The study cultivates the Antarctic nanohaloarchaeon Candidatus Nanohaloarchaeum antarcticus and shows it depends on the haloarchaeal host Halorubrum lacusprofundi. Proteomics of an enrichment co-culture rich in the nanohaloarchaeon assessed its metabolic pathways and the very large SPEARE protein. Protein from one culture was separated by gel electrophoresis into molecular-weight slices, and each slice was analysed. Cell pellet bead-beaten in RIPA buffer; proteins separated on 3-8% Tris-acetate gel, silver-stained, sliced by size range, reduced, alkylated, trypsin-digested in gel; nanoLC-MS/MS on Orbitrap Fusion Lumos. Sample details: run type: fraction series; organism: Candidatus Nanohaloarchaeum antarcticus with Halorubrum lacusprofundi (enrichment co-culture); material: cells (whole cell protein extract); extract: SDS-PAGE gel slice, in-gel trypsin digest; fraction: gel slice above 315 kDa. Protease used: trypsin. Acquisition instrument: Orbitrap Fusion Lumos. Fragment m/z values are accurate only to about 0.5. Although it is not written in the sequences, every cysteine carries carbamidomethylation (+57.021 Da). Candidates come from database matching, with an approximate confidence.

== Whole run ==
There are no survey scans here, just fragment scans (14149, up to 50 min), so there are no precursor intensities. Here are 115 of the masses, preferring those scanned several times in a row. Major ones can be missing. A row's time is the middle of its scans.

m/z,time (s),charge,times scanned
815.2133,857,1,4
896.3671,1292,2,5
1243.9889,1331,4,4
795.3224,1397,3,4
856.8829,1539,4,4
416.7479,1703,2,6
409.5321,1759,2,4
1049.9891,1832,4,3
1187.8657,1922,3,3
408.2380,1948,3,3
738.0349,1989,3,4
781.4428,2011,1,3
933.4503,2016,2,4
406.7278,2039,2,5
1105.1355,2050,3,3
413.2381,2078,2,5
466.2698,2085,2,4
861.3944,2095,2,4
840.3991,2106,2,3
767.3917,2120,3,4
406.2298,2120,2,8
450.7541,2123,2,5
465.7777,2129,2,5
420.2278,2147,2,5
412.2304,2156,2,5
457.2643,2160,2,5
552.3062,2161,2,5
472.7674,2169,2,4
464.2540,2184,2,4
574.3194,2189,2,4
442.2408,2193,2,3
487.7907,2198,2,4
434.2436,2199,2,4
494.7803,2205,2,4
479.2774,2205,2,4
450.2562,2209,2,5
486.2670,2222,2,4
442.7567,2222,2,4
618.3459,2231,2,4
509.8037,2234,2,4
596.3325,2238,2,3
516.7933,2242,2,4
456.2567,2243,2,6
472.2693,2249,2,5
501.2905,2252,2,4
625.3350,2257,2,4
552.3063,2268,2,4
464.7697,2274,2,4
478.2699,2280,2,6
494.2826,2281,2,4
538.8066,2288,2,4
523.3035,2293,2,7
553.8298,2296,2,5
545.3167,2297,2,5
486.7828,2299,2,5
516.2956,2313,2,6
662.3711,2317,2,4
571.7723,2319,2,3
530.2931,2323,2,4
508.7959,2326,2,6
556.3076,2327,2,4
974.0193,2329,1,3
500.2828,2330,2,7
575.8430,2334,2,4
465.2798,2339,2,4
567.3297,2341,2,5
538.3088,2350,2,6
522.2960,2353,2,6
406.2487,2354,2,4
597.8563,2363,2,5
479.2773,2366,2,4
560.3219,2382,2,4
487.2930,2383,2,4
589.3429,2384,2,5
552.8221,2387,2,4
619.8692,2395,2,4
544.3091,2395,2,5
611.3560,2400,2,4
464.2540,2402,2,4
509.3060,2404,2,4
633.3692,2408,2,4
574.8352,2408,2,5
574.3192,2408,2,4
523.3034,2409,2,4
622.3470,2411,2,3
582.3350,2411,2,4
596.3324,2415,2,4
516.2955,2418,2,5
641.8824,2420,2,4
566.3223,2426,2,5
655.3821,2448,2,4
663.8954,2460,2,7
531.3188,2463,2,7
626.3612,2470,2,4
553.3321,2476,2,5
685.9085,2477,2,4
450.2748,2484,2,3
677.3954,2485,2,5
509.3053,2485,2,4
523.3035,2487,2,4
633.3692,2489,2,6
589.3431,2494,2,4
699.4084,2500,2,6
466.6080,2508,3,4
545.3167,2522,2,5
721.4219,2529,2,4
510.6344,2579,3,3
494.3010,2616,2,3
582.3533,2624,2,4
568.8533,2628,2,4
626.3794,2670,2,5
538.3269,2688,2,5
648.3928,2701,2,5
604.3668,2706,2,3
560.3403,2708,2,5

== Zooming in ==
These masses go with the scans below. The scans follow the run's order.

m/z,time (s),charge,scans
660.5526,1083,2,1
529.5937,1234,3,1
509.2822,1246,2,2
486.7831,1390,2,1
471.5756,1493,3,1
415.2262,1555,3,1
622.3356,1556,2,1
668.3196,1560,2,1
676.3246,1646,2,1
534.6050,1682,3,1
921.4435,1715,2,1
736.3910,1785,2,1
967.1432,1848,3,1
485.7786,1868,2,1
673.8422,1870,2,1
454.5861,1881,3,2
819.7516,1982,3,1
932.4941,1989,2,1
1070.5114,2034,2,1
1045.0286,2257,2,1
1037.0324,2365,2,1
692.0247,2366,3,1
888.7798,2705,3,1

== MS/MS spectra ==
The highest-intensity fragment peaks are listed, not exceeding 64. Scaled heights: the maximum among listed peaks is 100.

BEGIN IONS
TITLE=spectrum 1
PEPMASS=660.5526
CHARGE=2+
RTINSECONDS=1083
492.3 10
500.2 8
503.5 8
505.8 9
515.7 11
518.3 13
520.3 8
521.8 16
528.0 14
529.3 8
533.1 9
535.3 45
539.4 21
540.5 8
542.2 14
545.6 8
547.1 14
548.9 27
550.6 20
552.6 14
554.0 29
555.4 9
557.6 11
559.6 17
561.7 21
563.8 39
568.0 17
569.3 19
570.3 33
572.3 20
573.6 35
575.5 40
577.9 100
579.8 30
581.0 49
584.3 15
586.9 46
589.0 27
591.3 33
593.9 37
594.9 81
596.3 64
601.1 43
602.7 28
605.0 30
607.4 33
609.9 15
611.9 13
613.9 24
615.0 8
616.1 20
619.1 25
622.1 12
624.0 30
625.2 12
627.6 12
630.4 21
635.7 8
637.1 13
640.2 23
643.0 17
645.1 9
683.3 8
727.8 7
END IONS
Proposed peptides: unknown

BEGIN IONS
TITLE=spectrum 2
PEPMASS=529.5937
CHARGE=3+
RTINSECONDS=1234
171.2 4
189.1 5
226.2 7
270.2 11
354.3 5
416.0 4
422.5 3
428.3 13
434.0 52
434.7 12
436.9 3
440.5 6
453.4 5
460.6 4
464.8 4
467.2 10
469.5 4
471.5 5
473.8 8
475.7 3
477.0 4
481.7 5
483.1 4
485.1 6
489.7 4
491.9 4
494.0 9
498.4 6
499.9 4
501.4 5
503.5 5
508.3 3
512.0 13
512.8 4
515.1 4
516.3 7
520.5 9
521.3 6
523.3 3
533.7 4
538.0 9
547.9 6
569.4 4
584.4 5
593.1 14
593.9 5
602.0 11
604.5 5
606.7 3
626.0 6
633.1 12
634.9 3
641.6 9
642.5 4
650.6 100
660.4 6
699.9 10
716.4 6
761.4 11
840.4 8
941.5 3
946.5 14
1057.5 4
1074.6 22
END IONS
Proposed peptides: {"STVPQQGQTGYHQR": "confident"}
Fragment annotation: 660.4 [y5], 761.4 [y6], 946.5 [y8], 473.8 [y8^2], 1074.6 [y9], 538.0 [y9^2], 602.0 [y10^2], 650.6 [y11^2], 434.0 [y11^3], 699.9 [y12^2], 467.2 [y12^3], 189.1 [b2], 1057.5 [y9-17], 593.1 [y10-18^2], 641.6 [y11-18^2], 171.2 [b2-18], 270.2 [b3-18]

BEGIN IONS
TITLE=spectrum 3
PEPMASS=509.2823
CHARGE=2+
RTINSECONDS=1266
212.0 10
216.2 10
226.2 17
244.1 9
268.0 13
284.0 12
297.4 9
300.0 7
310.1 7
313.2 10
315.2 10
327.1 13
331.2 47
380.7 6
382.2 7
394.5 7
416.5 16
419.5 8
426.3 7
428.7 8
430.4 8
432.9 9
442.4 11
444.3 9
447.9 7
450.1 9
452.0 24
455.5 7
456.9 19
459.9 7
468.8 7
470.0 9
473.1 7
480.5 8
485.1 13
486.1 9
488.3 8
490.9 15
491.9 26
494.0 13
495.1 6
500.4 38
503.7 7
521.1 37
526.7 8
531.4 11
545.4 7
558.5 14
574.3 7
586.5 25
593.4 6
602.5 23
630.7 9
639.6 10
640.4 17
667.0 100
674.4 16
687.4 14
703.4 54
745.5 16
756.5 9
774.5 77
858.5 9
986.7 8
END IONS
Proposed peptides: {"DKATASIPSK": "confident"}
Fragment annotation: 331.2 [y3], 444.3 [y4], 531.4 [y5], 602.5 [y6], 703.4 [y7], 774.5 [y8], 452.0 [y9^2], 244.1 [b2], 315.2 [b3], 574.3 [b6], 687.4 [b7], 313.2 [y3-18], 426.3 [y4-18], 226.2 [b2-18], 216.2 [a2 or y2-18], 756.5 [y8-18 or a8], 500.4 [parent-18^2]

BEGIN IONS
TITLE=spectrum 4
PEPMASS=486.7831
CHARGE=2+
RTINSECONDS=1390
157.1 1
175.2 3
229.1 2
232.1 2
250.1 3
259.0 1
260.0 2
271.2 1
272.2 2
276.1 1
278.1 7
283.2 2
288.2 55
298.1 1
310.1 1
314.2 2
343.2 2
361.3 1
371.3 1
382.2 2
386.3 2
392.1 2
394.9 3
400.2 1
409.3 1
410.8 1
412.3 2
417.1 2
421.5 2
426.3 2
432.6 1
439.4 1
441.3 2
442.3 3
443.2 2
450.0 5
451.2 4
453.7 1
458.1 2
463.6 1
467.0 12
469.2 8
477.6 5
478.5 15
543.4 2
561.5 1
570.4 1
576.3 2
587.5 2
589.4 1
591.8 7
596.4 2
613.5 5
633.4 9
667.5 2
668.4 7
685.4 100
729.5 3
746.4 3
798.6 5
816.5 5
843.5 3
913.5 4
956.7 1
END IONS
Proposed peptides: {"RSVVAGDLR": "confident"}
Fragment annotation: 175.2 [y1], 288.2 [y2], 729.5 [y7], 816.5 [y8], 442.3 [b4], 685.4 [b7], 613.5 [y6-17], 668.4 [b7-17]

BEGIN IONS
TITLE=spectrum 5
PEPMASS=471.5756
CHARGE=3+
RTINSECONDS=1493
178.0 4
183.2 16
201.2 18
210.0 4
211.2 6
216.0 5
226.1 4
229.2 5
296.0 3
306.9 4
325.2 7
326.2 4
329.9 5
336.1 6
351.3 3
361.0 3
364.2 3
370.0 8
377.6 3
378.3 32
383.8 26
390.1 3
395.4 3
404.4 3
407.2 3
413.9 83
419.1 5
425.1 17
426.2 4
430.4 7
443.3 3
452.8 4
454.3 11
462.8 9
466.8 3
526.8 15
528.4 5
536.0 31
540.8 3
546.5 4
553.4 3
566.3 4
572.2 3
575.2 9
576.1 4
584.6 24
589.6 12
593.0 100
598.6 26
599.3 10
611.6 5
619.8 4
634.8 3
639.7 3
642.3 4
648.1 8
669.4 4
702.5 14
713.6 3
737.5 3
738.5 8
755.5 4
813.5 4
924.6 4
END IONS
Proposed peptides: {"EVNEDAPIDRVR": "confident"}
Fragment annotation: 430.4 [y3], 413.9 [y7^2], 536.0 [y9^2], 593.0 [y10^2], 642.3 [y11^2], 229.2 [b2], 619.8 [b11^2], 526.8 [y9-18^2], 454.3 [b4-18], 201.2 [a2], 378.3 [y6^2 or b7^2]

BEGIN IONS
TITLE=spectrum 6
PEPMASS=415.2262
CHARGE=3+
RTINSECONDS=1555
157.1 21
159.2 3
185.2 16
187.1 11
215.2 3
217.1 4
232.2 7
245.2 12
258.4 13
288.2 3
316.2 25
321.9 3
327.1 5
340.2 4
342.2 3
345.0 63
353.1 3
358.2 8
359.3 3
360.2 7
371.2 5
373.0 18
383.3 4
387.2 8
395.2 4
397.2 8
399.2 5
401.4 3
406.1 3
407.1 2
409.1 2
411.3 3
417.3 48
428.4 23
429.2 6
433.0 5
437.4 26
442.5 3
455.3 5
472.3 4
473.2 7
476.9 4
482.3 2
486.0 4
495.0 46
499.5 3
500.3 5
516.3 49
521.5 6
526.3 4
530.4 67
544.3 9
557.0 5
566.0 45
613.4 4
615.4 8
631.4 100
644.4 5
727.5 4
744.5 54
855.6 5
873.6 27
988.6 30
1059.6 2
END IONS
Proposed peptides: {"LAADELDVGKGR": "confident"}
Fragment annotation: 232.2 [y2], 360.2 [y3], 417.3 [y4], 516.3 [y5], 631.4 [y6], 316.2 [y6^2], 744.5 [y7], 373.0 [y7^2], 873.6 [y8], 437.4 [y8^2], 988.6 [y9], 495.0 [y9^2], 1059.6 [y10], 530.4 [y10^2], 566.0 [y11^2], 185.2 [b2], 371.2 [b4], 500.3 [b5], 342.2 [y3-18], 428.4 [y8-18^2], 482.3 [b5-18], 472.3 [a5], 157.1 [a2 or y1-18]

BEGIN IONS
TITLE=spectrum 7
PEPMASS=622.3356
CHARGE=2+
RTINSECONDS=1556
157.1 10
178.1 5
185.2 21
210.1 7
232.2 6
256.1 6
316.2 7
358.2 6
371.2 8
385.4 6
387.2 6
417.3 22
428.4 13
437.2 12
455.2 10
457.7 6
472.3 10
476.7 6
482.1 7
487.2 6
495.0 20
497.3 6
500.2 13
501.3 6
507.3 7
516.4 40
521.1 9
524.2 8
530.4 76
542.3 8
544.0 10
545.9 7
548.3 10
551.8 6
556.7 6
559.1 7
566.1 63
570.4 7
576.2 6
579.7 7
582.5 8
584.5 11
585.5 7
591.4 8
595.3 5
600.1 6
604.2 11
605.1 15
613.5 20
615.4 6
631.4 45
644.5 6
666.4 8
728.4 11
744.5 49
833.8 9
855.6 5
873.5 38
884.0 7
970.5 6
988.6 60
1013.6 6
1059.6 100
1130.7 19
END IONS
The same neutral mass as scan 6, in a different charge state and at about the same time. Recurring here: scan 6's y7, y8, y8^2, y9, y9^2, y10, y10^2 and y11^2.
Proposed peptides: {"LAADELDVGKGR": "confident"}
Fragment annotation: 232.2 [y2], 417.3 [y4], 516.4 [y5], 631.4 [y6], 316.2 [y6^2], 744.5 [y7], 873.5 [y8], 437.2 [y8^2], 988.6 [y9], 495.0 [y9^2], 1059.6 [y10], 530.4 [y10^2], 1130.7 [y11], 566.1 [y11^2], 185.2 [b2], 256.1 [b3], 371.2 [b4], 500.2 [b5], 728.4 [b7], 855.6 [y8-18], 428.4 [y8-18^2], 970.5 [y9-18], 595.3 [b6-18], 472.3 [a5], 157.1 [a2 or y1-18], 613.5 [parent-18^2], 501.3 [b5 13C]

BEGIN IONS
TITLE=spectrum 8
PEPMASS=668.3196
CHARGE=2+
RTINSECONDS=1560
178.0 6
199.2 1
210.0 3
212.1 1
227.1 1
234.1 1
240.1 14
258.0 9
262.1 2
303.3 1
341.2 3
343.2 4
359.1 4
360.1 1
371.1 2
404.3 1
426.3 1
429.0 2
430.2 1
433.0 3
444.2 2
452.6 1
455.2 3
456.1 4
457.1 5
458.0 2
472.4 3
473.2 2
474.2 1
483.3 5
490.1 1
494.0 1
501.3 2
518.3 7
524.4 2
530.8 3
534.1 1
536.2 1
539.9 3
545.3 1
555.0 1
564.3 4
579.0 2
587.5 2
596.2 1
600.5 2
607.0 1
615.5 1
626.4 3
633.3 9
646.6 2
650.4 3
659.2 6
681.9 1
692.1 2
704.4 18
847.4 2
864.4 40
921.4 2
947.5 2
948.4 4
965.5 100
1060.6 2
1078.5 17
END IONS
Proposed peptides: {"GSLITCADNTGAR": "confident"}
Fragment annotation: 518.3 [y5], 633.3 [y6], 704.4 [y7], 864.4 [y8], 965.5 [y9], 483.3 [y9^2], 1078.5 [y10], 539.9 [y10^2], 258.0 [b3], 371.1 [b4], 472.4 [b5], 847.4 [y8-17], 948.4 [y9-17], 1060.6 [y10-18], 530.8 [y10-18^2], 240.1 [b3-18], 343.2 [a4]

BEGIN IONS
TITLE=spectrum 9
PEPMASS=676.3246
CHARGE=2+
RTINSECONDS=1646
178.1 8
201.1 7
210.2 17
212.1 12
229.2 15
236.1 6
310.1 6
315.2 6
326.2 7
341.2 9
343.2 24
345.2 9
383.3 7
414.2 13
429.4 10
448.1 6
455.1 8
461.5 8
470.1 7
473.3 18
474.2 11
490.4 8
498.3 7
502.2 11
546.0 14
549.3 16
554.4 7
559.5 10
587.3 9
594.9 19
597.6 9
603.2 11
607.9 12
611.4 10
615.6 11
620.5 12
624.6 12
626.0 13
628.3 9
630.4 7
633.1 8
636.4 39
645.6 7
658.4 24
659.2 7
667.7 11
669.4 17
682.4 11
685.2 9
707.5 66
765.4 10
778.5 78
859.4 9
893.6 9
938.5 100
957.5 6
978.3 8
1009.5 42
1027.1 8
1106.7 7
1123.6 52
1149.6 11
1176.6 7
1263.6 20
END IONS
Proposed peptides: {"VENACAASGFAVR": "confident"}
Fragment annotation: 345.2 [y3], 549.3 [y5], 636.4 [y6], 707.5 [y7], 778.5 [y8], 938.5 [y9], 1009.5 [y10], 1123.6 [y11], 229.2 [b2], 343.2 [b3], 414.2 [b4], 212.1 [b2-17], 326.2 [b3-17], 628.3 [b6-17], 201.1 [a2], 315.2 [a3]

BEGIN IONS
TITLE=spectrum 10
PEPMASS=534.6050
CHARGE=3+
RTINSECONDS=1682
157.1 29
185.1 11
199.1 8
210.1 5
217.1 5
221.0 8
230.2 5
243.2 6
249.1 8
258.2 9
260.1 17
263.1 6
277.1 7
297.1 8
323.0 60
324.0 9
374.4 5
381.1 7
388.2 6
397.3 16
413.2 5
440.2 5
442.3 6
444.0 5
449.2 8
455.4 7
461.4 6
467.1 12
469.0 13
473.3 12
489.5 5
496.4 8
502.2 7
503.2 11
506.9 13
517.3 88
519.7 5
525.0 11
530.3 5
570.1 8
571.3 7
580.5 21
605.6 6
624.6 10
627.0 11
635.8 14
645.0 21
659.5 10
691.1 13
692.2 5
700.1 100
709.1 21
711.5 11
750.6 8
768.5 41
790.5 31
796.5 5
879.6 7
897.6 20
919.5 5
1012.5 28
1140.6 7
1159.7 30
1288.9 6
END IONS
Proposed peptides: {"AIQEFDEGSQVHLK via the M+1 peak": "confident"}
Fragment annotation: 260.1 [y2], 397.3 [y3], 199.1 [y3^2], 496.4 [y4], 624.6 [y5], 711.5 [y6], 768.5 [y7], 897.6 [y8], 449.2 [y8^2], 1012.5 [y9], 506.9 [y9^2], 1159.7 [y10], 580.5 [y10^2], 645.0 [y11^2], 709.1 [y12^2], 473.3 [y12^3], 185.1 [b2], 442.3 [b4], 489.5 [b9^2], 243.2 [y2-17], 700.1 [y12-18^2], 157.1 [a2 or b3^2]

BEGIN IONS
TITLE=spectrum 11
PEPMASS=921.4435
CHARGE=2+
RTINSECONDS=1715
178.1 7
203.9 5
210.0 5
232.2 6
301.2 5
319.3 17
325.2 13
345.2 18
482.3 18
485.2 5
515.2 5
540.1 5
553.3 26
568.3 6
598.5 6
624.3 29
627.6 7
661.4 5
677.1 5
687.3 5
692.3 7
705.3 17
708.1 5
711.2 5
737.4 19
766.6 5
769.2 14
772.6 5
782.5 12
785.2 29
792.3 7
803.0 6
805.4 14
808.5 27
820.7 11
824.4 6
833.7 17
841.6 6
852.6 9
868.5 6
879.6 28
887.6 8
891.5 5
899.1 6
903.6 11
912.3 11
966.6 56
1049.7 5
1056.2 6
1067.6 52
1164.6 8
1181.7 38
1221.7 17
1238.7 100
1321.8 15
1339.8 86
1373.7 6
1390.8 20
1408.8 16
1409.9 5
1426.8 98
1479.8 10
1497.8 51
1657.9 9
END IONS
Proposed peptides: {"LACASTGNTSAALAAYGSR": "confident"}
Fragment annotation: 319.3 [y3], 482.3 [y4], 553.3 [y5], 624.3 [y6], 737.4 [y7], 808.5 [y8], 879.6 [y9], 966.6 [y10], 1067.6 [y11], 1181.7 [y12], 1238.7 [y13], 1339.8 [y14], 1426.8 [y15], 1497.8 [y16], 1657.9 [y17], 345.2 [b3], 661.4 [b7], 301.2 [y3-18], 1049.7 [y11-18], 1164.6 [y12-17], 1221.7 [y13-17], 1321.8 [y14-18], 1408.8 [y15-18], 1479.8 [y16-18], 820.7 [y17-18^2], 485.2 [b5-18], 912.3 [parent-18^2], 1409.9 [y15-18 13C]

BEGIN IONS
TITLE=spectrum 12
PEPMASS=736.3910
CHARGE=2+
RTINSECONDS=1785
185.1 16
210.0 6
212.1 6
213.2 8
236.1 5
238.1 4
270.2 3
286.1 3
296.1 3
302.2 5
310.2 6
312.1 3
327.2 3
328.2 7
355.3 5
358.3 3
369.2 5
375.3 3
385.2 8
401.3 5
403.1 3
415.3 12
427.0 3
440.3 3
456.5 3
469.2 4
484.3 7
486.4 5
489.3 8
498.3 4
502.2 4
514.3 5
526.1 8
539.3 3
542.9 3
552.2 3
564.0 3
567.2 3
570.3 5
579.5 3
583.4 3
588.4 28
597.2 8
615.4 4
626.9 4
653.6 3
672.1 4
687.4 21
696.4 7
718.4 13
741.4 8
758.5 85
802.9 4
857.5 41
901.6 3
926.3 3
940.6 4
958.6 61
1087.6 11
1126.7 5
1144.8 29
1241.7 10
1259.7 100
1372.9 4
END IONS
Proposed peptides: {"VLDGETVAVVNAER": "confident"}
Fragment annotation: 375.3 [y3], 489.3 [y4], 588.4 [y5], 687.4 [y6], 758.5 [y7], 857.5 [y8], 958.6 [y9], 1087.6 [y10], 1144.8 [y11], 1259.7 [y12], 1372.9 [y13], 213.2 [b2], 328.2 [b3], 385.2 [b4], 514.3 [b5], 615.4 [b6], 358.3 [y3-17], 570.3 [y5-18], 741.4 [y7-17], 940.6 [y9-18], 1126.7 [y11-18], 1241.7 [y12-18], 310.2 [b3-18], 696.4 [b7-18], 185.1 [a2], 486.4 [a5]

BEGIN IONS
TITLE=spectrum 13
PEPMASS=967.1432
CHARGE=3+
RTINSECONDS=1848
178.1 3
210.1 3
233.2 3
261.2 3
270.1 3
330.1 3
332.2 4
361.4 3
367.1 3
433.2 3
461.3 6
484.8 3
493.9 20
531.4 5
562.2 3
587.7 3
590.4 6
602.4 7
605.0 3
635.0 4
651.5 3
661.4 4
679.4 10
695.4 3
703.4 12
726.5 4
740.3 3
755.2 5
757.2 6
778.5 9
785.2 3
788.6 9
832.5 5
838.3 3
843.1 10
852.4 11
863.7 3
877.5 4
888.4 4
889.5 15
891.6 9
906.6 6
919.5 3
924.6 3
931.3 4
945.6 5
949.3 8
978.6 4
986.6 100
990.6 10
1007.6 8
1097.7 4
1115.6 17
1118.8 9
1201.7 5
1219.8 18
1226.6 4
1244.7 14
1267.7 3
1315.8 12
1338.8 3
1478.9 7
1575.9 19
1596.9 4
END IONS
Proposed peptides: {"AIYLSGGGVANASFGLPDLGMTTMNDVVE": "doubtful"}
Fragment annotation: 889.5 [b10], 1478.9 [b16], 1575.9 [b17], 788.6 [b17^2], 1097.7 [b23^2], 986.6 [b11-17]

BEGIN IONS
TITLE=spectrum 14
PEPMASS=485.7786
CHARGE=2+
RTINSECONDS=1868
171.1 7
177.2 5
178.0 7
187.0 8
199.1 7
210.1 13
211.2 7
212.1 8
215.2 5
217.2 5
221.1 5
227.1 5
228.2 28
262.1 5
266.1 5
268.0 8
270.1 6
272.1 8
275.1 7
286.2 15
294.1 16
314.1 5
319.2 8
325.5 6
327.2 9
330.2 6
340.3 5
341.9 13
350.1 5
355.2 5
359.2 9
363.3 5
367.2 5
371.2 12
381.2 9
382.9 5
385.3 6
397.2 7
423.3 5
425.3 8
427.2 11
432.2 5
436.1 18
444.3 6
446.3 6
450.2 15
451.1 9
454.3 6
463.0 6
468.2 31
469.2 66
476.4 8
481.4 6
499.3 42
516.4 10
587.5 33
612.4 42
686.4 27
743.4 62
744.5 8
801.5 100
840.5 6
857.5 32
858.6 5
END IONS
Proposed peptides: {"LNMIQVPR": "confident"}
Fragment annotation: 272.1 [y2], 371.2 [y3], 499.3 [y4], 612.4 [y5], 743.4 [y6], 857.5 [y7], 228.2 [b2], 359.2 [b3], 840.5 [y7-17], 210.1 [b2-18], 454.3 [b4-18], 744.5 [y6 13C], 858.6 [y7 13C]

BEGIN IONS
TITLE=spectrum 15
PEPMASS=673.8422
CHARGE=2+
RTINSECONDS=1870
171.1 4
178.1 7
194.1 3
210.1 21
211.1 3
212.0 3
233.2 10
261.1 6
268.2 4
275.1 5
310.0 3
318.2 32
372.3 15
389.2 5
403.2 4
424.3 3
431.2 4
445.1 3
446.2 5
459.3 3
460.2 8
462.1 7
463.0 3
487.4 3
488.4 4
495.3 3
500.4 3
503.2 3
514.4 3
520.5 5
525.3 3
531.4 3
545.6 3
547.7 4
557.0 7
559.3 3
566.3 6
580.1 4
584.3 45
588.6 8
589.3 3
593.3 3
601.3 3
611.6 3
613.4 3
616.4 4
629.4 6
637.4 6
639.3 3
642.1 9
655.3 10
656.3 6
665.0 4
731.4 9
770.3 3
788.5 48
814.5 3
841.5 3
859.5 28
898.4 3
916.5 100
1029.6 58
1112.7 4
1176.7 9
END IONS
Proposed peptides: {"AVM(ox)LGAGFPDGPAK": "confident"}
Fragment annotation: 372.3 [y4], 487.4 [y5], 584.3 [y6], 731.4 [y7], 788.5 [y8], 859.5 [y9], 916.5 [y10], 1029.6 [y11], 1176.7 [y12], 588.6 [y12^2], 171.1 [b2], 318.2 [b3], 431.2 [b4], 488.4 [b5], 559.3 [b6], 616.4 [b7], 566.3 [y6-18], 770.3 [y8-18], 841.5 [y9-18], 898.4 [y10-18], 403.2 [a4], 460.2 [a5], 531.4 [a6], 665.0 [parent-18^2]

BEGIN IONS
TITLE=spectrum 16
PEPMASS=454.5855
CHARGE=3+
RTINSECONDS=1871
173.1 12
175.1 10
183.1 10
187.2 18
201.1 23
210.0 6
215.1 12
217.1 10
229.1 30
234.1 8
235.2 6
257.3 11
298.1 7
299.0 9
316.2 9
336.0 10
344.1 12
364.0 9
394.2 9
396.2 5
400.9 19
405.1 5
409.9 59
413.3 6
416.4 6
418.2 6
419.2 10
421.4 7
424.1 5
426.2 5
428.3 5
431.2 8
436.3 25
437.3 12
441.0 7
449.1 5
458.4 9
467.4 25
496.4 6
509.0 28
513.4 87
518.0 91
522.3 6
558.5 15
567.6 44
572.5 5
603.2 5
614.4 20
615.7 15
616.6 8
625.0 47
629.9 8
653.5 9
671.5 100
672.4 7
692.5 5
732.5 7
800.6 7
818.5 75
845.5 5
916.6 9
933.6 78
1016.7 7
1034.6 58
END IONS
Proposed peptides: {"LDVTDFGTPIKR": "confident"}
Fragment annotation: 175.1 [y1], 513.4 [y4], 257.3 [y4^2], 614.4 [y5], 671.5 [y6], 818.5 [y7], 409.9 [y7^2], 933.6 [y8], 467.4 [y8^2], 1034.6 [y9], 518.0 [y9^2], 567.6 [y10^2], 625.0 [y11^2], 229.1 [b2], 496.4 [y4-17], 800.6 [y7-18], 400.9 [y7-18^2], 458.4 [y8-18^2], 1016.7 [y9-18], 509.0 [y9-18^2], 558.5 [y10-18^2], 201.1 [a2], 672.4 [y6 13C]

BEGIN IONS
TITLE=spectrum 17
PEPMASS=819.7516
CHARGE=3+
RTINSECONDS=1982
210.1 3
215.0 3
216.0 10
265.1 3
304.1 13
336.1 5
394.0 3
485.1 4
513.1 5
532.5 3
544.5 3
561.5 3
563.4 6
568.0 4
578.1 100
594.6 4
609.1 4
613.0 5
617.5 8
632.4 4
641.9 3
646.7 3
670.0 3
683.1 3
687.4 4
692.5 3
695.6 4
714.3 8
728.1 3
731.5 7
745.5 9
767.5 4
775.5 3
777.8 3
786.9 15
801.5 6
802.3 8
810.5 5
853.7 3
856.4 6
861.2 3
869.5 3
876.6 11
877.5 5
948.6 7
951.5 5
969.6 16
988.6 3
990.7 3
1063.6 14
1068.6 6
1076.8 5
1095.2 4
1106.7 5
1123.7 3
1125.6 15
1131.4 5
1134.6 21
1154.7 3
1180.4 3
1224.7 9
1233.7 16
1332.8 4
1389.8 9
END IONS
Proposed peptides: {"VPAGTDEGELVGVVADADTVKESAK": "confident"}
Fragment annotation: 948.6 [y9], 1063.6 [y10], 1134.6 [y11], 568.0 [y11^2], 1233.7 [y12], 617.5 [y12^2], 1332.8 [y13], 1389.8 [y14], 695.6 [y14^2], 801.5 [y16^2], 578.1 [y17^3], 1131.4 [y23^2], 786.9 [y24^3], 856.4 [b9], 969.6 [b10], 1068.6 [b11], 1125.6 [b12], 563.4 [b12^2], 1224.7 [b13], 613.0 [b13^2], 951.5 [b10-18]

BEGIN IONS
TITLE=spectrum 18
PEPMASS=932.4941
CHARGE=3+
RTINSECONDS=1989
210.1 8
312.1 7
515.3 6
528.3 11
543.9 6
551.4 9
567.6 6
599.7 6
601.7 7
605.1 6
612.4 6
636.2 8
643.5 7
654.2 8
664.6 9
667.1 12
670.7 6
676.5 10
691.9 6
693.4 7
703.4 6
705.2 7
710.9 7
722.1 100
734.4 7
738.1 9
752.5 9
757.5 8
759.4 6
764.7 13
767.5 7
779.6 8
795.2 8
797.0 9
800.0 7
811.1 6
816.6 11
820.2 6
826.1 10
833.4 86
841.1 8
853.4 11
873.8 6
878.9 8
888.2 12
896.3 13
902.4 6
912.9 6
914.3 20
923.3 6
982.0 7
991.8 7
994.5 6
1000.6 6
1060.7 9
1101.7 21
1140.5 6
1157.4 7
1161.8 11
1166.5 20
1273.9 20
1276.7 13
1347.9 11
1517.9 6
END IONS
Proposed peptides: {"LSQQADLPKPTVAVADTQVPNAFATGR": "fairly confident"}
Fragment annotation: 551.4 [y5], 833.4 [y8], 1060.7 [y10], 1276.7 [y12], 1347.9 [y13], 1517.9 [y15], 759.4 [y15^2], 528.3 [b5], 643.5 [b6], 853.4 [b8], 816.6 [y8-17], 800.0 [y16-18^2], 1273.9 [b25-18^2], 1161.8 [y11 or b11-18]

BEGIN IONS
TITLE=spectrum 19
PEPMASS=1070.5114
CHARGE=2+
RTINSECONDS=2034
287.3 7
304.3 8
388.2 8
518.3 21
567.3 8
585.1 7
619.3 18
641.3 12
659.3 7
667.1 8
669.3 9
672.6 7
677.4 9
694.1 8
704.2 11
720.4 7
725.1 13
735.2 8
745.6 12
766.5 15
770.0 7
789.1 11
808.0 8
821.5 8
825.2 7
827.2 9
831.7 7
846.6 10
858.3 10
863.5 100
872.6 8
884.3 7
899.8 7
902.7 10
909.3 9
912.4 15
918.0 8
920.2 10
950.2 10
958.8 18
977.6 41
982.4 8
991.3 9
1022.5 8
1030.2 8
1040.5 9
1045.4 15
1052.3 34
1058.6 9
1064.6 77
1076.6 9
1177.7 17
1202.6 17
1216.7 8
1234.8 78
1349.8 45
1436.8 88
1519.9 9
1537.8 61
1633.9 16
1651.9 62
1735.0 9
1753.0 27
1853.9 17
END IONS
Proposed peptides: {"TGQTTNTSDGLSNPFTTIER": "confident"}
Fragment annotation: 304.3 [y2], 518.3 [y4], 619.3 [y5], 766.5 [y6], 863.5 [y7], 977.6 [y8], 1064.6 [y9], 1177.7 [y10], 1234.8 [y11], 1349.8 [y12], 1436.8 [y13], 1537.8 [y14], 1651.9 [y15], 1753.0 [y16], 1853.9 [y17], 388.2 [b4], 704.2 [b7], 1076.6 [b11], 846.6 [y7-17], 1216.7 [y11-18], 1519.9 [y14-18], 1633.9 [y15-18], 1735.0 [y16-18], 585.1 [b6-18], 1058.6 [b11-18]

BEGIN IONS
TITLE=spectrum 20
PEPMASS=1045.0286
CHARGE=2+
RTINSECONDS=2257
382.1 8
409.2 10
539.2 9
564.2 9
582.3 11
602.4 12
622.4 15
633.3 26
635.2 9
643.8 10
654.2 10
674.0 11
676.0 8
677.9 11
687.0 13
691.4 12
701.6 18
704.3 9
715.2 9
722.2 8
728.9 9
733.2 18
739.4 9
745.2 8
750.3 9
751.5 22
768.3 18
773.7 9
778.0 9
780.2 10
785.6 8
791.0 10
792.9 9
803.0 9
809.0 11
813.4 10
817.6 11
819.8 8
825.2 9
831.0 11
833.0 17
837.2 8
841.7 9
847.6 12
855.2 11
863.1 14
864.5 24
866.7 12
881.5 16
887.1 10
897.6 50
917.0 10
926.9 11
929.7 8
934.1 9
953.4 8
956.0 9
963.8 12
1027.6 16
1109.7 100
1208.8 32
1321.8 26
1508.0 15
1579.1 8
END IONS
Proposed peptides: {"SFM(ox)EAGELVPDPVVNEIVK": "confident"}
Fragment annotation: 602.4 [y5], 701.6 [y6], 897.6 [y8], 1109.7 [y10], 1208.8 [y11], 1321.8 [y12], 1508.0 [y14], 382.1 [b3], 582.3 [b5], 768.3 [b7], 881.5 [b8], 564.2 [b5-18], 750.3 [b7-18]

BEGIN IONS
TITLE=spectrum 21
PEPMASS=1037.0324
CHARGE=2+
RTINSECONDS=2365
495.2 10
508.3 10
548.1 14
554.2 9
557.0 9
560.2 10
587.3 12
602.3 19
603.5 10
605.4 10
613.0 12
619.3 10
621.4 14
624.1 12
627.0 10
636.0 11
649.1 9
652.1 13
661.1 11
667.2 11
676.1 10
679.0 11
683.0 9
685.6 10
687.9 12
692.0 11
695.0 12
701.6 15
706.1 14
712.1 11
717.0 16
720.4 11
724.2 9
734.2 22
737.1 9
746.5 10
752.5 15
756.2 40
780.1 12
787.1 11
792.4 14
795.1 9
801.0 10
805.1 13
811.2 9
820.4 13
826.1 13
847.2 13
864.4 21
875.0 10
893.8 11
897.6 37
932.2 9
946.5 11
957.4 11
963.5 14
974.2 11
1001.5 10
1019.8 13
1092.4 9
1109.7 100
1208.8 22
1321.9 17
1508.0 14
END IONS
Relative to scan 20, the neutral mass is about 15.99 Da lighter. Shared peaks include scan 20's y5, y6, y8, y10, y11, y12 and y14. Shifted by that mass: that scan's b7 to 752.5.
Proposed peptides: {"SFMEAGELVPDPVVNEIVK": "confident"}
Fragment annotation: 602.3 [y5], 701.6 [y6], 897.6 [y8], 1109.7 [y10], 1208.8 [y11], 1321.9 [y12], 1508.0 [y14], 495.2 [b4], 752.5 [b7], 605.4 [b6-18], 946.5 [b9-18]

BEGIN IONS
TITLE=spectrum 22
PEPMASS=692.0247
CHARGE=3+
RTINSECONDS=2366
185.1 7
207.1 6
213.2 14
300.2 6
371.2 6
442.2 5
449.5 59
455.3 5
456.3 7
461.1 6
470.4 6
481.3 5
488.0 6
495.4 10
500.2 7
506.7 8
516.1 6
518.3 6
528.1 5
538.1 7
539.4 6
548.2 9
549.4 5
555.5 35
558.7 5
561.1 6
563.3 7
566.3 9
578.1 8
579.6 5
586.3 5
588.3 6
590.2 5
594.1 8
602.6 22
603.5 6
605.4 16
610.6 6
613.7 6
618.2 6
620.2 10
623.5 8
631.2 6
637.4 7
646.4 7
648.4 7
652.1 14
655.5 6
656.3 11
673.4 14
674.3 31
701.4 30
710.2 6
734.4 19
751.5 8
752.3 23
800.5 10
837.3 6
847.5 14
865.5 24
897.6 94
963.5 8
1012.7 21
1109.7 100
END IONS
Proposed peptides: {"SFMEAGELVPDPVVNEIVK via the M+1 peak": "confident"}
Fragment annotation: 602.6 [y5], 701.4 [y6], 800.5 [y7], 897.6 [y8], 449.5 [y8^2], 1012.7 [y9], 506.7 [y9^2], 1109.7 [y10], 555.5 [y10^2], 495.4 [b4], 566.3 [b5], 752.3 [b7], 865.5 [b8], 637.4 [b12^2], 470.4 [y4-18], 548.2 [b5-18], 734.4 [b7-18], 847.5 [b8-18], 603.5 [y5 13C]

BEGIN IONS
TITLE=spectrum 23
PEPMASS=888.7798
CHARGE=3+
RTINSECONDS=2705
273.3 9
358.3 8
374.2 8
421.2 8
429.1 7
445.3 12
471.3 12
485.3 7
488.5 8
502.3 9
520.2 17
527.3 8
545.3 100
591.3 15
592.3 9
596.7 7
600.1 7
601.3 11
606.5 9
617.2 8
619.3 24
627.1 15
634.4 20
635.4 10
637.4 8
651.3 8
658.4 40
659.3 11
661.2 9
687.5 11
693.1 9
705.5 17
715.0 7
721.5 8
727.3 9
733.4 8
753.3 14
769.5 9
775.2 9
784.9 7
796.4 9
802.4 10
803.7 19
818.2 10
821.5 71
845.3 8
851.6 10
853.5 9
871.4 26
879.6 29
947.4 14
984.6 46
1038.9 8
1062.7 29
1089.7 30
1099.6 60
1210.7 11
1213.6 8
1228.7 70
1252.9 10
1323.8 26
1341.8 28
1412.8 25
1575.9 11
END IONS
Proposed peptides: {"VTGFDVPYPLYALEDYYLPTATR": "confident"}
Fragment annotation: 545.3 [y5], 273.3 [y5^2], 658.4 [y6], 821.5 [y7], 984.6 [y8], 1099.6 [y9], 1228.7 [y10], 1341.8 [y11], 1412.8 [y12], 1575.9 [y13], 845.3 [y14^2], 520.2 [b5], 619.3 [b6], 879.6 [b8], 1089.7 [b10], 627.1 [b11^2], 1323.8 [b12], 527.3 [y5-18], 1210.7 [y10-18], 502.3 [b5-18], 601.3 [b6-18], 659.3 [y6 13C]

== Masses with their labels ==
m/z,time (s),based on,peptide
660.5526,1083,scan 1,unlabelled
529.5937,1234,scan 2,STVPQQGQTGYHQR
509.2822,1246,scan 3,DKATASIPSK
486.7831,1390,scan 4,RSVVAGDLR
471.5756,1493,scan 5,EVNEDAPIDRVR
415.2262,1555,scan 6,LAADELDVGKGR
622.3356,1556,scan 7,LAADELDVGKGR
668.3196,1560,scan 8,GSLITCADNTGAR
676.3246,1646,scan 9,VENACAASGFAVR
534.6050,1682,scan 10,AIQEFDEGSQVHLK via the M+1 peak
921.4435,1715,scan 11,LACASTGNTSAALAAYGSR
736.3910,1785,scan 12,VLDGETVAVVNAER
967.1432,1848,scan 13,AIYLSGGGVANASFGLPDLGMTTMNDVVE (only a guess)
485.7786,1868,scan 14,LNMIQVPR
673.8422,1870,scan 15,AVM(ox)LGAGFPDGPAK
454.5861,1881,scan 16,LDVTDFGTPIKR
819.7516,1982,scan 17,VPAGTDEGELVGVVADADTVKESAK
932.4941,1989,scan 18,LSQQADLPKPTVAVADTQVPNAFATGR
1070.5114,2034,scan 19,TGQTTNTSDGLSNPFTTIER
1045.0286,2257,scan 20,SFM(ox)EAGELVPDPVVNEIVK
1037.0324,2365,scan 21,SFMEAGELVPDPVVNEIVK
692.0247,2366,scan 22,SFMEAGELVPDPVVNEIVK via the M+1 peak
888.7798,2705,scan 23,VTGFDVPYPLYALEDYYLPTATR